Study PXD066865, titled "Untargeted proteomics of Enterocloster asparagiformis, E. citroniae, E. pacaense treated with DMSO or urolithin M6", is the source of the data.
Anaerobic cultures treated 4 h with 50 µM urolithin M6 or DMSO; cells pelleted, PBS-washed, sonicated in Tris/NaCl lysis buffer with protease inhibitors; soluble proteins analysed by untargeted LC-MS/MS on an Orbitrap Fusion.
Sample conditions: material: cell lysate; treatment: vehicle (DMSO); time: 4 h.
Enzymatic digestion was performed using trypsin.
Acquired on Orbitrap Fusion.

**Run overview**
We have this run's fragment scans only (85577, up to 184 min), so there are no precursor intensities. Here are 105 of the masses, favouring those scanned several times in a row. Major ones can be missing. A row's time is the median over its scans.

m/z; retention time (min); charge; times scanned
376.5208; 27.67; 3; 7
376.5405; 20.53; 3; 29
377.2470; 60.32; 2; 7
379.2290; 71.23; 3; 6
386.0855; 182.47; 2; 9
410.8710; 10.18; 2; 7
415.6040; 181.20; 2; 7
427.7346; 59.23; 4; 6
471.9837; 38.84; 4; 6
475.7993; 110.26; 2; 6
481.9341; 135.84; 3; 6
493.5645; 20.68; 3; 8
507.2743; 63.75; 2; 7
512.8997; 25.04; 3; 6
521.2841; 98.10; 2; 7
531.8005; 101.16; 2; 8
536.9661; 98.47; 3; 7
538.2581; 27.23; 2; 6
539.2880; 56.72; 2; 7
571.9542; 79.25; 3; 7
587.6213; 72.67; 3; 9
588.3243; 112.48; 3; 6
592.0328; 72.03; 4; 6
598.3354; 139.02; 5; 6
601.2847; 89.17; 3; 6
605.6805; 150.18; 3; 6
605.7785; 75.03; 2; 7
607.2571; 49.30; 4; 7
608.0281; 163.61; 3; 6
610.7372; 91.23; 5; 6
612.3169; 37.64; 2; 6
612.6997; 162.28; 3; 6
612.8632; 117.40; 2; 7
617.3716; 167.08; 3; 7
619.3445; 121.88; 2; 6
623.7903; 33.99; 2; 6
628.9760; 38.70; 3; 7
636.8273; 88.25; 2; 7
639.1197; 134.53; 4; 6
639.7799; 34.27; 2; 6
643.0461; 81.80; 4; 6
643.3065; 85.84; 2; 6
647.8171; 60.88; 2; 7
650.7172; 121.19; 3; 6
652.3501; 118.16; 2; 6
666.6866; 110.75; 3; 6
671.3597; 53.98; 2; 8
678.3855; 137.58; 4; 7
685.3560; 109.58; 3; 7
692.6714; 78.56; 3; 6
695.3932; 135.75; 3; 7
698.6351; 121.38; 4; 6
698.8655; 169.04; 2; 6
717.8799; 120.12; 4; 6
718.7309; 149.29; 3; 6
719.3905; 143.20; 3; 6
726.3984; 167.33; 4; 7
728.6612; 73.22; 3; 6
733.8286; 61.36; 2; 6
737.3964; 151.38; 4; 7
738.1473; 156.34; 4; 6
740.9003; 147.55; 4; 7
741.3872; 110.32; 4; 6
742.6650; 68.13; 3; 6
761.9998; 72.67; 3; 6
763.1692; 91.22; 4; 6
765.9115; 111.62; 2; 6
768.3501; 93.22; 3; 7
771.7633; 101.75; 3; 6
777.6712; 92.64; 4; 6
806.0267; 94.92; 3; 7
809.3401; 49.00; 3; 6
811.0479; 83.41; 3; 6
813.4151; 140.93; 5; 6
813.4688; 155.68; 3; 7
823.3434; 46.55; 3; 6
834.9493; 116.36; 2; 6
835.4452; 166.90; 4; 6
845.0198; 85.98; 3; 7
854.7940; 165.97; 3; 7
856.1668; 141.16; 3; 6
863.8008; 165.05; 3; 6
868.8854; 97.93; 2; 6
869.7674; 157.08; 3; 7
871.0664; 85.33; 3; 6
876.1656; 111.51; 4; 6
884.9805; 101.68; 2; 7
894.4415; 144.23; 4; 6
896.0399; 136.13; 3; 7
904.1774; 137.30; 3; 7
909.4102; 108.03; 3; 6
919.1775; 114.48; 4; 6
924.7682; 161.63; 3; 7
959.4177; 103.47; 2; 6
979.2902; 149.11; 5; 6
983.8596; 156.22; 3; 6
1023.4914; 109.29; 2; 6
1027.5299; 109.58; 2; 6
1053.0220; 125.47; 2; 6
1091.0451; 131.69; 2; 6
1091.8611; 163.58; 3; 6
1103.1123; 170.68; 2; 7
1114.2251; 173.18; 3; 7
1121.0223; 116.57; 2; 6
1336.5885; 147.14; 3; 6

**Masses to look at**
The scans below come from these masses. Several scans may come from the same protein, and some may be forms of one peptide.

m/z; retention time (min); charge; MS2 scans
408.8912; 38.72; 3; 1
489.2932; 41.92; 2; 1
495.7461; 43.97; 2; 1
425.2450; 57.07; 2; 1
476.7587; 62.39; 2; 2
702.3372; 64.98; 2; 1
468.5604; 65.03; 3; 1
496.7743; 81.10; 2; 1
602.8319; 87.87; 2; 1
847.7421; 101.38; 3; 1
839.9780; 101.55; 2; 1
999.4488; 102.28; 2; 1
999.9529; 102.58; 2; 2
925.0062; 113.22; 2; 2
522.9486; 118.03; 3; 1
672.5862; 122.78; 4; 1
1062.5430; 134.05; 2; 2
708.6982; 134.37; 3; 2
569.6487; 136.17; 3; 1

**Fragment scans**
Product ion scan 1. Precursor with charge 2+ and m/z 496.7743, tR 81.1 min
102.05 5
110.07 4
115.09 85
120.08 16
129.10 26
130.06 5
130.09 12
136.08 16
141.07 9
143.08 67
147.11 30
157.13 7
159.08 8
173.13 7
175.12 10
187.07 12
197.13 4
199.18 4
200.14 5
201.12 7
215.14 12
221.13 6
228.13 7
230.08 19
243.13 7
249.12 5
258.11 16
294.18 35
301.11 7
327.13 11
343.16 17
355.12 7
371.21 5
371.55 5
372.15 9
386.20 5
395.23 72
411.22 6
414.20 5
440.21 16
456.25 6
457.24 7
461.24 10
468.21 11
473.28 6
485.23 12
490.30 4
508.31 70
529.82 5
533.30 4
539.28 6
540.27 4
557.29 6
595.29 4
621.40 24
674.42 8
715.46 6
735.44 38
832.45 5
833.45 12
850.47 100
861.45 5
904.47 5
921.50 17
ID: AADNIITFK
Estimated confidence: 0.99
Not ruled out: none
What each peak is:
147.11: y1
294.18: y2
395.23: y3
508.31: y4
621.40: y5
735.44: y6
850.47: y7
921.50: y8
143.08: b2
258.11: b3
372.15: b4
485.23: b5
129.10: y1-H2O
130.09: y1-NH3
490.30: y4-H2O
832.45: y7-H2O
833.45: y7-NH3
904.47: y8-NH3
355.12: b4-NH3
468.21: b5-NH3
115.09: a2
457.24: a5
159.08: internal-AD-CO
187.07: internal-AD
197.13: internal-IT-H2O
200.14: internal-NI-CO
215.14: internal-IT
221.13: internal-TF-CO
228.13: internal-NI
230.08: internal-DN
249.12: internal-TF
301.11: internal-ADN
343.16: internal-DNI
414.20: internal-ADNI
456.25: internal-DNII
120.08: immonium F

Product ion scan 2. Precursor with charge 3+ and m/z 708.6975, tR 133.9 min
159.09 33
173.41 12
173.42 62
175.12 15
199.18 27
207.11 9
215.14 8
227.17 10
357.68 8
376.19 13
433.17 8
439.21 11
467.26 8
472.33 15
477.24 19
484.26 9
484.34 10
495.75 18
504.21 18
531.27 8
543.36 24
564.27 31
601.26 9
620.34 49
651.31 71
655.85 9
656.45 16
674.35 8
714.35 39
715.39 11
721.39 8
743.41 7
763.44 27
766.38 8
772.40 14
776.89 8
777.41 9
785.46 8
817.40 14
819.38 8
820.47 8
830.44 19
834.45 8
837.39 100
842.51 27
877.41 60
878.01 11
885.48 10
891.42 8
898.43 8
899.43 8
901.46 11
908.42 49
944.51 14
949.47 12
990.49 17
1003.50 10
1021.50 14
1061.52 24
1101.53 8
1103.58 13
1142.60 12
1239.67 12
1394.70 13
ID: LIPGYDAPIYIAWSSTSNR
Estimated confidence: 0.98
Not ruled out: none
What each peak is:
175.12: y1
376.19: y3
477.24: y4
564.27: y5
651.31: y6
837.39: y7
908.42: y8
1021.50: y9
1394.70: y12
949.47: y17²⁺
227.17: b2
1103.58: b10
819.38: y7-H2O
1003.50: y9-H2O
199.18: a2
504.21: internal-PGYDA
601.26: internal-PGYDAP
159.09: immonium W

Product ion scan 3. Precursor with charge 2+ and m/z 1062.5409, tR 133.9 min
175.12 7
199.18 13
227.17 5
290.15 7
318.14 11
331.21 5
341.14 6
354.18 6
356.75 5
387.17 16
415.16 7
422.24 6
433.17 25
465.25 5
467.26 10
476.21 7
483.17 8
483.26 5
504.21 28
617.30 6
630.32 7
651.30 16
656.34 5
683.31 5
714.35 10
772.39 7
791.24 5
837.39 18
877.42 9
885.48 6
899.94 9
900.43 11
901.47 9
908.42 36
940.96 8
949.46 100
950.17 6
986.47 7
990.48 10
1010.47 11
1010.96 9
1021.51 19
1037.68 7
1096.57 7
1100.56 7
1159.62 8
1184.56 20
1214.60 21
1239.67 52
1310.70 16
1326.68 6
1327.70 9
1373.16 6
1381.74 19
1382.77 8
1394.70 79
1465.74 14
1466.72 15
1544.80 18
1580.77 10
Same neutral mass as scan 2, at another charge and at about the same time. Recurring here: that scan's b2, y1, y6, y7, y8, y9, y12 and y17²⁺.
ID: LIPGYDAPIYIAWSSTSNR
Estimated confidence: 0.99
Not ruled out: none
What each peak is:
175.12: y1
651.30: y6
837.39: y7
908.42: y8
1021.51: y9
1184.56: y10
1394.70: y12
1465.74: y13
1580.77: y14
949.46: y17²⁺
227.17: b2
199.18: a2
318.14: internal-PGY
433.17: internal-PGYD
504.21: internal-PGYDA

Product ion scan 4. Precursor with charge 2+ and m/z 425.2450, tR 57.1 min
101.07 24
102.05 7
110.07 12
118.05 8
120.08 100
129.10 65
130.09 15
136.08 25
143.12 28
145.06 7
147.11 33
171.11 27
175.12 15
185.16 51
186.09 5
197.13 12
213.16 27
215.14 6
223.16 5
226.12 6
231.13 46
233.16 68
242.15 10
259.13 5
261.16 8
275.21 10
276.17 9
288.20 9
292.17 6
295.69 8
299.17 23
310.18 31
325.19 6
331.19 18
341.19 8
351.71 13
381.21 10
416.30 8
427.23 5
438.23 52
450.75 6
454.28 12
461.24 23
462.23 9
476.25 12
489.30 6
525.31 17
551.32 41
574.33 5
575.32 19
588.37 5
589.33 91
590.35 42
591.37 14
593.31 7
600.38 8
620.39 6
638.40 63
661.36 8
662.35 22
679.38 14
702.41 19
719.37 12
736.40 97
ID: LGQLGAYK
Estimated confidence: 0.99
Not ruled out: none
What each peak is:
147.11: y1
310.18: y2
381.21: y3
438.23: y4
551.32: y5
679.38: y6
736.40: y7
171.11: b2
299.17: b3
129.10: y1-H2O
130.09: y1-NH3
292.17: y2-H2O
662.35: y6-NH3
719.37: y7-NH3
143.12: a2
242.15: internal-LGA
101.07: immonium Q
136.08: immonium Y

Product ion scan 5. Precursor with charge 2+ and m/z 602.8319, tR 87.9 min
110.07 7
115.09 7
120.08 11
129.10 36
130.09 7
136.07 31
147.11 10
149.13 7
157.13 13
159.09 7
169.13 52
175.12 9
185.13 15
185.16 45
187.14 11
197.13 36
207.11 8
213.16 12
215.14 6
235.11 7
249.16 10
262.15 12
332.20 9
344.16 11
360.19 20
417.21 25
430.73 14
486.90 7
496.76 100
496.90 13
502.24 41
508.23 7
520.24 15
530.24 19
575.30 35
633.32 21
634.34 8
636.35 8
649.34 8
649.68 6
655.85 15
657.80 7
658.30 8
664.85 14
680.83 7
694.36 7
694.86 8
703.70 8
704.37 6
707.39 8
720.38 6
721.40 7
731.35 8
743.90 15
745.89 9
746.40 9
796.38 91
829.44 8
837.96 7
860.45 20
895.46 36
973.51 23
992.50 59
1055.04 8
ID: LVPVYLEESR
Estimated confidence: 0.99
Not ruled out: none
What each peak is:
175.12: y1
262.15: y2
520.24: y4
633.32: y5
796.38: y6
895.46: y7
992.50: y8
496.76: y8²⁺
213.16: b2
185.16: a2
360.19: internal-PVY
731.35: internal-PVYLEE
136.07: immonium Y

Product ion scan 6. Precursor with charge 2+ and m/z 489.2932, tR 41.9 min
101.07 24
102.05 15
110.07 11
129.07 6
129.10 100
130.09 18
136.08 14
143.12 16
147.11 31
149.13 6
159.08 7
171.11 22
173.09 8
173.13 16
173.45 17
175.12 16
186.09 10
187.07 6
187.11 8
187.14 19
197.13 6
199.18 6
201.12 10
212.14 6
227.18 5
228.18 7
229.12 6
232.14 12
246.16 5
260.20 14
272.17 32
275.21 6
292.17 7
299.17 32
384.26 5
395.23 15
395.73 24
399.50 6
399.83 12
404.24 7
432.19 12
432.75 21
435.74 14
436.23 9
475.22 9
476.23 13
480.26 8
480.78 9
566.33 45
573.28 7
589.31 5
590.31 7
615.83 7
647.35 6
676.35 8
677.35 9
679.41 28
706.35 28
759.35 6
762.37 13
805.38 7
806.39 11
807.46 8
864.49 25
Against scan 4, this peptide measures about 128.10 Da heavier. The peaks in common include that scan's b2, b3 and y1. Moved by the same mass: that scan's y4 to 566.33 (y5 here), y5 to 679.41 (y6 here), y6 to 807.46 (y7 here), y7 to 864.49 (y8 here).
ID: LGQLGAYKK
Estimated confidence: 0.99
Not ruled out: none
What each peak is:
147.11: y1
275.21: y2
566.33: y5
679.41: y6
807.46: y7
404.24: y7²⁺
864.49: y8
432.75: y8²⁺
171.11: b2
299.17: b3
129.10: y1-H2O
130.09: y1-NH3
395.73: y7-NH3²⁺
395.23: b4-NH3
143.12: a2
480.78: precursor-NH3²⁺
101.07: immonium Q
136.08: immonium Y

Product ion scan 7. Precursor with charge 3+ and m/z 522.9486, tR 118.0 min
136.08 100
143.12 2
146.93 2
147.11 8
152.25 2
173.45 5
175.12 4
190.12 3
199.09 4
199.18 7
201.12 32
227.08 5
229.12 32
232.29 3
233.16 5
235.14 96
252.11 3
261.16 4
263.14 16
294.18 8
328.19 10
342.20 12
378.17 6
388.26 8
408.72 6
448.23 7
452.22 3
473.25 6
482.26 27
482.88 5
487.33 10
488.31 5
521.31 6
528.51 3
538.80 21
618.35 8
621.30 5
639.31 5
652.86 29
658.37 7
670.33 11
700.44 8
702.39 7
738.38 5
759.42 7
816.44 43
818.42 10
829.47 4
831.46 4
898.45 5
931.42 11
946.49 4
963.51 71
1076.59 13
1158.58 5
ID: YVDLIFGTHNIFK
Estimated confidence: 0.99
Not ruled out: none
What each peak is:
147.11: y1
294.18: y2
521.31: y4
261.16: y4²⁺
658.37: y5
759.42: y6
816.44: y7
408.72: y7²⁺
963.51: y8
482.26: y8²⁺
1076.59: y9
538.80: y9²⁺
652.86: y11²⁺
702.39: y12²⁺
263.14: b2
378.17: b3
473.25: y8-H2O²⁺
235.14: a2
201.12: internal-DL-CO
229.12: internal-DL
252.11: internal-HN
328.19: internal-VDL
342.20: internal-DLI
136.08: immonium Y

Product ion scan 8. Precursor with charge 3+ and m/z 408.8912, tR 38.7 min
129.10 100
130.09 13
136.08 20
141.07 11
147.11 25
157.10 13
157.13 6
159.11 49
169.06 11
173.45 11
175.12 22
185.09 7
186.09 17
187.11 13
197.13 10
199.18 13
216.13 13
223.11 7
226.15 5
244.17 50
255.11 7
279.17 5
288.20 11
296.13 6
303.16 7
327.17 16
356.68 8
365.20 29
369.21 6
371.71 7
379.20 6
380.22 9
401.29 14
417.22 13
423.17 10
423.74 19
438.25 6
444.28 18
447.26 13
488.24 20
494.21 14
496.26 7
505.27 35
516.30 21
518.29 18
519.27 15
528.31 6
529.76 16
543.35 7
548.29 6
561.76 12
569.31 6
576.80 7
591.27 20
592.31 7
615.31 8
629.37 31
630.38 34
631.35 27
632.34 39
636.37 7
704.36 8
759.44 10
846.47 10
ID: SKYSKDDIIR
Estimated confidence: 0.99
Not ruled out: none
What each peak is:
175.12: y1
288.20: y2
401.29: y3
759.44: y6
380.22: y6²⁺
846.47: y7
423.74: y7²⁺
505.27: y8²⁺
569.31: y9²⁺
216.13: b2
379.20: b3
371.71: y6-NH3²⁺
496.26: y8-H2O²⁺
136.08: immonium Y

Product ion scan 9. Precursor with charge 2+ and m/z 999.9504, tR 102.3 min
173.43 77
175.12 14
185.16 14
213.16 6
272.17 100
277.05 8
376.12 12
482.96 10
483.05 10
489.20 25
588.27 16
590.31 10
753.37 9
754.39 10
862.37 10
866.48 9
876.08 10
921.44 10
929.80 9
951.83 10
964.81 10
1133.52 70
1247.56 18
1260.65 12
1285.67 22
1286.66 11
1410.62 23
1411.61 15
ID: LVC[+58.0055]DVYNPDGTAFTGDPR as its M+1 isotope
Estimated confidence: 0.90
Not ruled out: none
What each peak is:
175.12: y1
272.17: y2
921.44: y9
1133.52: y11
1247.56: y12
1410.62: y13
213.16: b2
489.20: b4
588.27: b5
185.16: a2
277.05: internal-C[+58.0055]D
376.12: internal-VC[+58.0055]D

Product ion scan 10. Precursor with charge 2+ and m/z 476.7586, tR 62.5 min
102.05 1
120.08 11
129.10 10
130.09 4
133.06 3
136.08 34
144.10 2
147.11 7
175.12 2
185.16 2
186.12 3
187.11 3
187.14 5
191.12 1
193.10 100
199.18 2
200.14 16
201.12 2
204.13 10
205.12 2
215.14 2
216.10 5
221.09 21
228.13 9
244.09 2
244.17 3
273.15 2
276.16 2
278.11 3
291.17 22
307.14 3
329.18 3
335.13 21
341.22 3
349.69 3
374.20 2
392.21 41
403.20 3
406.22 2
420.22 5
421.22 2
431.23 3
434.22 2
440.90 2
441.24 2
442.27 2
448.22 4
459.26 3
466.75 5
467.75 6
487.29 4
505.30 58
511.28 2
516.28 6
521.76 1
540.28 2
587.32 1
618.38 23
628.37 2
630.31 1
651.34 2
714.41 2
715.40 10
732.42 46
ID: GYNIITSGK
Estimated confidence: 0.99
Not ruled out: none
What each peak is:
147.11: y1
204.13: y2
291.17: y3
392.21: y4
505.30: y5
618.38: y6
732.42: y7
221.09: b2
335.13: b3
448.22: b4
129.10: y1-H2O
130.09: y1-NH3
186.12: y2-H2O
187.11: y2-NH3
273.15: y3-H2O
374.20: y4-H2O
487.29: y5-H2O
714.41: y7-H2O
715.40: y7-NH3
193.10: a2
307.14: a3
420.22: a4
467.75: precursor-H2O²⁺
187.14: internal-IT-CO
200.14: internal-NI-CO
215.14: internal-IT
228.13: internal-NI
278.11: internal-YN
341.22: internal-NII
442.27: internal-NIIT
136.08: immonium Y

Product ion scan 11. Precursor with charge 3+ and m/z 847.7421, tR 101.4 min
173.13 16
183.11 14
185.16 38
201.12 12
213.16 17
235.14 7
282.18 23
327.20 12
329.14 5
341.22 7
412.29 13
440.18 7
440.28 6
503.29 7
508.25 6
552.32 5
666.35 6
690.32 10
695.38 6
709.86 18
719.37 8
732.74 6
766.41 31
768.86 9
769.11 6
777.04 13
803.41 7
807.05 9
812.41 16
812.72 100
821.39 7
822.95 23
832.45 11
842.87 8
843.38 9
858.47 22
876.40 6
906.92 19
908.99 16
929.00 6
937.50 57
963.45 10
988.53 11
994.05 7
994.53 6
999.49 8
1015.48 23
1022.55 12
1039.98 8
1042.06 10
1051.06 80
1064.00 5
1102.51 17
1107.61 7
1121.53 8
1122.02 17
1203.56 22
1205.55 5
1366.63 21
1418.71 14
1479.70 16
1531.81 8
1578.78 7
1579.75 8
ID: VTVYGDNDVVLYTSPDIHYNEK
Estimated confidence: 0.99
Not ruled out: none
What each peak is:
690.32: y5
803.41: y6
1015.48: y8
508.25: y8²⁺
1102.51: y9
1203.56: y10
1366.63: y11
1479.70: y12
1578.78: y13
1039.98: y18²⁺
1121.53: y19²⁺
201.12: b2
963.45: b9
183.11: b2-H2O
282.18: b3-H2O
173.13: a2
329.14: internal-NDV

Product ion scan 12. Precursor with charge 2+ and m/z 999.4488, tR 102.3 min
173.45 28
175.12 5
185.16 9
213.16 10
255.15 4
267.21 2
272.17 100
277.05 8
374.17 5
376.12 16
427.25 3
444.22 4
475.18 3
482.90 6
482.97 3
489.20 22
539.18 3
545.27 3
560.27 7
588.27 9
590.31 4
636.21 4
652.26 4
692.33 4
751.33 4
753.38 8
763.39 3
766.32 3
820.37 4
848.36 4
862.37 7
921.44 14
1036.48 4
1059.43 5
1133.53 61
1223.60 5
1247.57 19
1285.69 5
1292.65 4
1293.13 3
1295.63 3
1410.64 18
ID: LVC[+58.0055]DVYNPDGTAFTGDPR
Estimated confidence: 0.90
Not ruled out: none
What each peak is:
175.12: y1
272.17: y2
444.22: y4
545.27: y5
692.33: y6
763.39: y7
921.44: y9
1036.48: y10
1133.53: y11
1247.57: y12
1410.64: y13
213.16: b2
374.17: b3
489.20: b4
588.27: b5
751.33: b6
255.15: y2-NH3
848.36: b7-NH3
1059.43: b9-H2O
185.16: a2
560.27: a5
277.05: internal-C[+58.0055]D
376.12: internal-VC[+58.0055]D
475.18: internal-VC[+58.0055]DV
539.18: internal-C[+58.0055]DVY

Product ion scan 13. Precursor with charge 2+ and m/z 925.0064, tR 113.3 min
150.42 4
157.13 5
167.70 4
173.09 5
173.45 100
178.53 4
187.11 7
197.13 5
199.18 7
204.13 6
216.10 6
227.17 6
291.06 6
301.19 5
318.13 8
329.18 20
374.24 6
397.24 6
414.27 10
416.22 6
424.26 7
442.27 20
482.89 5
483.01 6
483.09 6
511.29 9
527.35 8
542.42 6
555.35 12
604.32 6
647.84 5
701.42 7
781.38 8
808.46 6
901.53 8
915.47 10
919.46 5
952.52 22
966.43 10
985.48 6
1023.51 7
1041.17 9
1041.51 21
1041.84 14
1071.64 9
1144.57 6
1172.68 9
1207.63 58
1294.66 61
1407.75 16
ID: LLSGAISPSSQFSSGLLGK
Estimated confidence: 0.90
Not ruled out: none
What each peak is:
204.13: y2
808.46: y8
1207.63: y12
604.32: y12²⁺
1294.66: y13
647.84: y13²⁺
1407.75: y14
227.17: b2
442.27: b5
555.35: b6
187.11: y2-NH3
424.26: b5-H2O
199.18: a2
414.27: a5
527.35: a6
216.10: internal-SGA
329.18: internal-LSGA

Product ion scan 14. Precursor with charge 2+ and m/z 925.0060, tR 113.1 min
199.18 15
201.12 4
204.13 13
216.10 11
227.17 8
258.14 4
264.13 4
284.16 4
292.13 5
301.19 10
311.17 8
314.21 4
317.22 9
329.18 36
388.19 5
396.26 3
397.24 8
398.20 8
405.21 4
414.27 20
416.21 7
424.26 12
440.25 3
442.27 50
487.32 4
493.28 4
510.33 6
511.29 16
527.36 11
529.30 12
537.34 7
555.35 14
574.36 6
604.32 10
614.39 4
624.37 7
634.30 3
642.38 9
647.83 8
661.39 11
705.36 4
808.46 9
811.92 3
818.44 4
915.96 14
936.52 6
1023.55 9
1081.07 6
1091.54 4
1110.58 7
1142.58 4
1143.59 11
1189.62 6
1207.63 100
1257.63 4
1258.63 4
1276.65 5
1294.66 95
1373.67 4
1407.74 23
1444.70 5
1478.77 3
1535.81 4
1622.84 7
The same precursor as scan 13 and at about the same time. Shared peaks include scan 13's b6, y2, y8, y12, y12²⁺, y13, y13²⁺ and y14.
ID: LLSGAISPSSQFSSGLLGK
Estimated confidence: 0.99
Not ruled out: none
What each peak is:
204.13: y2
317.22: y3
487.32: y5
574.36: y6
661.39: y7
808.46: y8
936.52: y9
1023.55: y10
1110.58: y11
1207.63: y12
604.32: y12²⁺
1294.66: y13
647.83: y13²⁺
1407.74: y14
1478.77: y15
1535.81: y16
1622.84: y17
811.92: y17²⁺
227.17: b2
314.21: b3
442.27: b5
555.35: b6
642.38: b7
1189.62: y12-H2O
1276.65: y13-H2O
424.26: b5-H2O
537.34: b6-H2O
624.37: b7-H2O
1258.63: b13-NH3
199.18: a2
414.27: a5
527.36: a6
614.39: a7
201.12: internal-LS
216.10: internal-SQ
258.14: internal-LSG
329.18: internal-LSGA

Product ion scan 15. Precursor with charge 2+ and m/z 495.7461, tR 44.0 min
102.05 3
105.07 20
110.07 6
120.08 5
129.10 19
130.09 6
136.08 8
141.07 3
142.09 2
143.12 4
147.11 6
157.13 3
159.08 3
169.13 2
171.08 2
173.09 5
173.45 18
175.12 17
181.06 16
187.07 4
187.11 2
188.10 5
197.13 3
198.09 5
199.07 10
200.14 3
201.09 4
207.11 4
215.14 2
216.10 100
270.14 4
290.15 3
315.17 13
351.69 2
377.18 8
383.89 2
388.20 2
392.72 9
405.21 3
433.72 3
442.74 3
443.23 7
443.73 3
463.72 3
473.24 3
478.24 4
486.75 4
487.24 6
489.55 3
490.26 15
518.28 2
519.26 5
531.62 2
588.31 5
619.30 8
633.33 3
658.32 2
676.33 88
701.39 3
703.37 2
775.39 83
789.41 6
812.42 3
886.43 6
ID: SQVGELSDR
Estimated confidence: 0.99
Not ruled out: none
What each peak is:
175.12: y1
290.15: y2
377.18: y3
490.26: y4
619.30: y5
676.33: y6
775.39: y7
388.20: y7²⁺
216.10: b2
315.17: b3
473.24: y4-NH3
658.32: y6-H2O
886.43: y8-NH3
198.09: b2-H2O
199.07: b2-NH3
188.10: a2
159.08: internal-GE-CO
187.07: internal-GE
102.05: immonium E

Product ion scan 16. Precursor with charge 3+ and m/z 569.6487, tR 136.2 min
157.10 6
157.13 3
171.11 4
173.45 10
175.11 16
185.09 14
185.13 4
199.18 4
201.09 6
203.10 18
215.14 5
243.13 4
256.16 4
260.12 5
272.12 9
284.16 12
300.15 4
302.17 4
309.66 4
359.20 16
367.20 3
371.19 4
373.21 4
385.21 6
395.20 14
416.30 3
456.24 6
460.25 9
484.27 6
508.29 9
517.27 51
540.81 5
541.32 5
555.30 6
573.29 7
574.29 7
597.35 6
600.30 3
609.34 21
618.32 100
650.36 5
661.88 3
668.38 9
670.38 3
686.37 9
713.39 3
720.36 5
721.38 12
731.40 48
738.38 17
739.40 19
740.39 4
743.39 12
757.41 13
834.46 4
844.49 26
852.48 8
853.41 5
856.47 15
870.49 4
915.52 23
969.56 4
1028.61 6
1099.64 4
ID: DSEKLLGILETIGYR
Estimated confidence: 0.99
Not ruled out: none
What each peak is:
395.20: y3
508.29: y4
609.34: y5
738.38: y6
573.29: b5
686.37: b6
743.39: b7
856.47: b8
969.56: b9
720.36: y6-H2O

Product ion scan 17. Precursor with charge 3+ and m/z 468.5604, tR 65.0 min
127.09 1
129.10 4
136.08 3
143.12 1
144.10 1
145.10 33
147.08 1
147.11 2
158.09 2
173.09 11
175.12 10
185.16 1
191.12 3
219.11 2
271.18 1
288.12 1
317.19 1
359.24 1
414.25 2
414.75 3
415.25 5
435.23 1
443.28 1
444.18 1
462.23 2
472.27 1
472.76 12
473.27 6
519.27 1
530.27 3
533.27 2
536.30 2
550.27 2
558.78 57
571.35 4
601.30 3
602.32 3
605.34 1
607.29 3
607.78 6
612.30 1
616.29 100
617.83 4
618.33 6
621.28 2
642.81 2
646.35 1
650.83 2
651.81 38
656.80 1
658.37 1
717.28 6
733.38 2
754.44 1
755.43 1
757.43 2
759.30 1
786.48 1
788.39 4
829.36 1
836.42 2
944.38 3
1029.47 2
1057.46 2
ID: TADGDRWENAIR
Estimated confidence: 0.99
Not ruled out: none
What each peak is:
175.12: y1
359.24: y3
602.32: y5
472.76: y7²⁺
530.27: y8²⁺
558.78: y9²⁺
616.29: y10²⁺
651.81: y11²⁺
173.09: b2
288.12: b3
158.09: y1-NH3
271.18: y2-NH3
550.27: y9-NH3²⁺
607.29: y10-H2O²⁺
607.78: y10-NH3²⁺
642.81: y11-H2O²⁺
145.10: a2
444.18: internal-DGDR

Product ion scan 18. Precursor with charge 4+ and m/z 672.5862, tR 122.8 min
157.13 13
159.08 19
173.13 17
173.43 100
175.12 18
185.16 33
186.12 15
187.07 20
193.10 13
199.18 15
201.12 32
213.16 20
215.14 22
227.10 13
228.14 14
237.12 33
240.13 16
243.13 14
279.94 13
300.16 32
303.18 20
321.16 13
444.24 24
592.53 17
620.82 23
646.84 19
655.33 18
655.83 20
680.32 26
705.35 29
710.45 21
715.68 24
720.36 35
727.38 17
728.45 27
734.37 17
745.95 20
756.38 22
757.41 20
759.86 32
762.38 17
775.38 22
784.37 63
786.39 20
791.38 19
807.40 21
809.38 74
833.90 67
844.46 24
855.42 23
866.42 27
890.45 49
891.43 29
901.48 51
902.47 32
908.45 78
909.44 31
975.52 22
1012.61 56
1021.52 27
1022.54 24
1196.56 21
ID: DVHTVQEVLVEEVNDHSPDLVTGR
Estimated confidence: 0.90
Not ruled out: none
What each peak is:
175.12: y1
757.41: y7
844.46: y8
655.33: y12²⁺
784.37: y14²⁺
833.90: y15²⁺
890.45: y16²⁺
809.38: b7
908.45: b8
1021.52: b9
775.38: y14-H2O²⁺
791.38: b7-H2O
891.43: b8-NH3
655.83: y12²⁺ M+1

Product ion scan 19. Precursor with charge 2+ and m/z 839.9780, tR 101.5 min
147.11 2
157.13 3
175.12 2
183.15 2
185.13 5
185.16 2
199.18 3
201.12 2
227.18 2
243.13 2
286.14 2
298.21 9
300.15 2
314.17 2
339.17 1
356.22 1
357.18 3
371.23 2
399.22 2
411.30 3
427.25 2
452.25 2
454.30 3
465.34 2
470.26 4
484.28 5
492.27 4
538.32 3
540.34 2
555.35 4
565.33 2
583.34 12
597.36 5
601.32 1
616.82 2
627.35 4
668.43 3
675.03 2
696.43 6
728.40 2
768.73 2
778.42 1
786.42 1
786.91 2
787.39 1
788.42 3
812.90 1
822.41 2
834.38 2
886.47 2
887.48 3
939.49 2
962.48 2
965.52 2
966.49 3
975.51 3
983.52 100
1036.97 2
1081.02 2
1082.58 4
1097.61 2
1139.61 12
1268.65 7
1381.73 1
ID: AILIEGVPGTTPQINR
Estimated confidence: 0.99
Not ruled out: none
What each peak is:
175.12: y1
627.35: y5
728.40: y6
886.47: y8
983.52: y9
492.27: y9²⁺
1082.58: y10
1139.61: y11
1268.65: y12
1381.73: y13
185.13: b2
298.21: b3
411.30: b4
540.34: b5
597.36: b6
696.43: b7
965.52: y9-H2O
966.49: y9-NH3
157.13: a2
668.43: a7
199.18: internal-IL-CO
227.18: internal-IL
243.13: internal-IE
286.14: internal-EGV
300.15: internal-IEG
356.22: internal-LIE
357.18: internal-PGTT
399.22: internal-IEGV

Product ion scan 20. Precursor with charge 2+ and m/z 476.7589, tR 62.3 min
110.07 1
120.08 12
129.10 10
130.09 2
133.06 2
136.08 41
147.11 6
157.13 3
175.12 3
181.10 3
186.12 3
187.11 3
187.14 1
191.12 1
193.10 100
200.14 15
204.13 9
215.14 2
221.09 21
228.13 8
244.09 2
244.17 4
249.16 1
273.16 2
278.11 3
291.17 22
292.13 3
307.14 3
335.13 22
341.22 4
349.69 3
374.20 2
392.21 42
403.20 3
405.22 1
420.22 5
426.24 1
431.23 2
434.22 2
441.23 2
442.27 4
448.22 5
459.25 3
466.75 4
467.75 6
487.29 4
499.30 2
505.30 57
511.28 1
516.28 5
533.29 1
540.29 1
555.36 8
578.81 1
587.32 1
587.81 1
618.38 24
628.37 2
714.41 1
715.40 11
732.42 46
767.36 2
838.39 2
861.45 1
Same precursor as scan 10 and at about the same time. The peaks in common include that scan's b4, y1, y2, y3, y4, y5, y6 and y7.
ID: GYNIITSGK
Estimated confidence: 0.99
Not ruled out: none
What each peak is:
147.11: y1
204.13: y2
291.17: y3
392.21: y4
505.30: y5
618.38: y6
732.42: y7
221.09: b2
335.13: b3
448.22: b4
129.10: y1-H2O
130.09: y1-NH3
186.12: y2-H2O
187.11: y2-NH3
273.16: y3-H2O
374.20: y4-H2O
487.29: y5-H2O
714.41: y7-H2O
715.40: y7-NH3
193.10: a2
307.14: a3
420.22: a4
467.75: precursor-H2O²⁺
187.14: internal-IT-CO
200.14: internal-NI-CO
215.14: internal-IT
228.13: internal-NI
278.11: internal-YN
341.22: internal-NII
136.08: immonium Y

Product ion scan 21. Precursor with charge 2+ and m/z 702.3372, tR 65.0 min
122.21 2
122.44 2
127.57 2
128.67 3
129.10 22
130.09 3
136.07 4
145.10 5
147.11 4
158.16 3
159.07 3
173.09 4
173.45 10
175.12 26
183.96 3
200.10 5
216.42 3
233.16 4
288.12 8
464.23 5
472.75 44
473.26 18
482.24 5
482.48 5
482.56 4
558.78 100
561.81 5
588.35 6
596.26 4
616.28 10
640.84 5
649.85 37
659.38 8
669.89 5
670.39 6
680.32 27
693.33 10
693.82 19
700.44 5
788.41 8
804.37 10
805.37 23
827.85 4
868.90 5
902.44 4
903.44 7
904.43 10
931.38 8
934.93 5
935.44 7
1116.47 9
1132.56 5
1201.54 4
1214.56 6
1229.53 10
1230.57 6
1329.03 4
Same neutral mass as scan 17, in a different charge state and at about the same time. Recurring here: scan 17's b2, b3, y1, y7²⁺, y9²⁺ and y10²⁺.
ID: TADGDRWENAIR
Estimated confidence: 0.99
Not ruled out: none
What each peak is:
175.12: y1
788.41: y6
472.75: y7²⁺
558.78: y9²⁺
616.28: y10²⁺
173.09: b2
288.12: b3
931.38: b8
1116.47: b10
1229.53: b11
464.23: y7-NH3²⁺
1214.56: y10-NH3
145.10: a2
693.33: precursor-H2O²⁺
693.82: precursor-NH3²⁺

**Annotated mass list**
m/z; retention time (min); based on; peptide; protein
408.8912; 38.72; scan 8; SKYSKDDIIR; glnA
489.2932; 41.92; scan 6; LGQLGAYKK; miaB
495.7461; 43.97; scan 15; SQVGELSDR; miaB
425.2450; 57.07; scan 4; LGQLGAYK; miaB
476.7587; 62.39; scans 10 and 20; GYNIITSGK; Glucan-binding protein (A0ABV2G4R7)
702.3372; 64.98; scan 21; TADGDRWENAIR; Glucan-binding protein (A0ABV2G4R7)
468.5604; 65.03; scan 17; TADGDRWENAIR; Glucan-binding protein (A0ABV2G4R7)
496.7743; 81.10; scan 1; AADNIITFK; glnA
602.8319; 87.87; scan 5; LVPVYLEESR; a variant or close relative of miaB
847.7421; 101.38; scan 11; VTVYGDNDVVLYTSPDIHYNEK; Glucan-binding protein (A0ABV2G4R7)
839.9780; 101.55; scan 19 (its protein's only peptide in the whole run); AILIEGVPGTTPQINR; Sugar ABC transporter substrate-binding protein (A0ABV1D6I1) (rests on one peptide)
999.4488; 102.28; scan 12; LVC[+58.0055]DVYNPDGTAFTGDPR; glnA
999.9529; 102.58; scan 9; LVC[+58.0055]DVYNPDGTAFTGDPR as its M+1 isotope; glnA
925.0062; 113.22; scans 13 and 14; LLSGAISPSSQFSSGLLGK; Glucan-binding protein (A0ABV2G4R7)
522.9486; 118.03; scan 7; YVDLIFGTHNIFK; miaB
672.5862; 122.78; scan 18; DVHTVQEVLVEEVNDHSPDLVTGR; miaB
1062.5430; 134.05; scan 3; LIPGYDAPIYIAWSSTSNR; glnA
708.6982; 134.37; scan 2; LIPGYDAPIYIAWSSTSNR; glnA
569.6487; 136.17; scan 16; DSEKLLGILETIGYR; a variant or close relative of miaB

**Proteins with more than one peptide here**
- Scans 1, 2, 3, 8, 9 and 12: 4 peptides of Glutamine synthetase (glnA, A0ABV1DCY4, Enterocloster hominis). These scans cover residues 2-11, 92-109, 206-214 and 299-317 of its 445 residues.
- Scans 4, 5, 6, 7, 15, 16 and 18: 7 peptides of tRNA-2-methylthio-N(6)-dimethylallyladenosine synthase (miaB, A0ABV2FVP2, Enterocloster citroniae) or of its close relatives.
- Scans 10, 11, 13, 14, 17, 20 and 21: 4 peptides of Glucan-binding protein (ABID13_004931, A0ABV2G4R7, Enterocloster citroniae). These scans cover residues 153-173 and 191-231 of its 271 residues.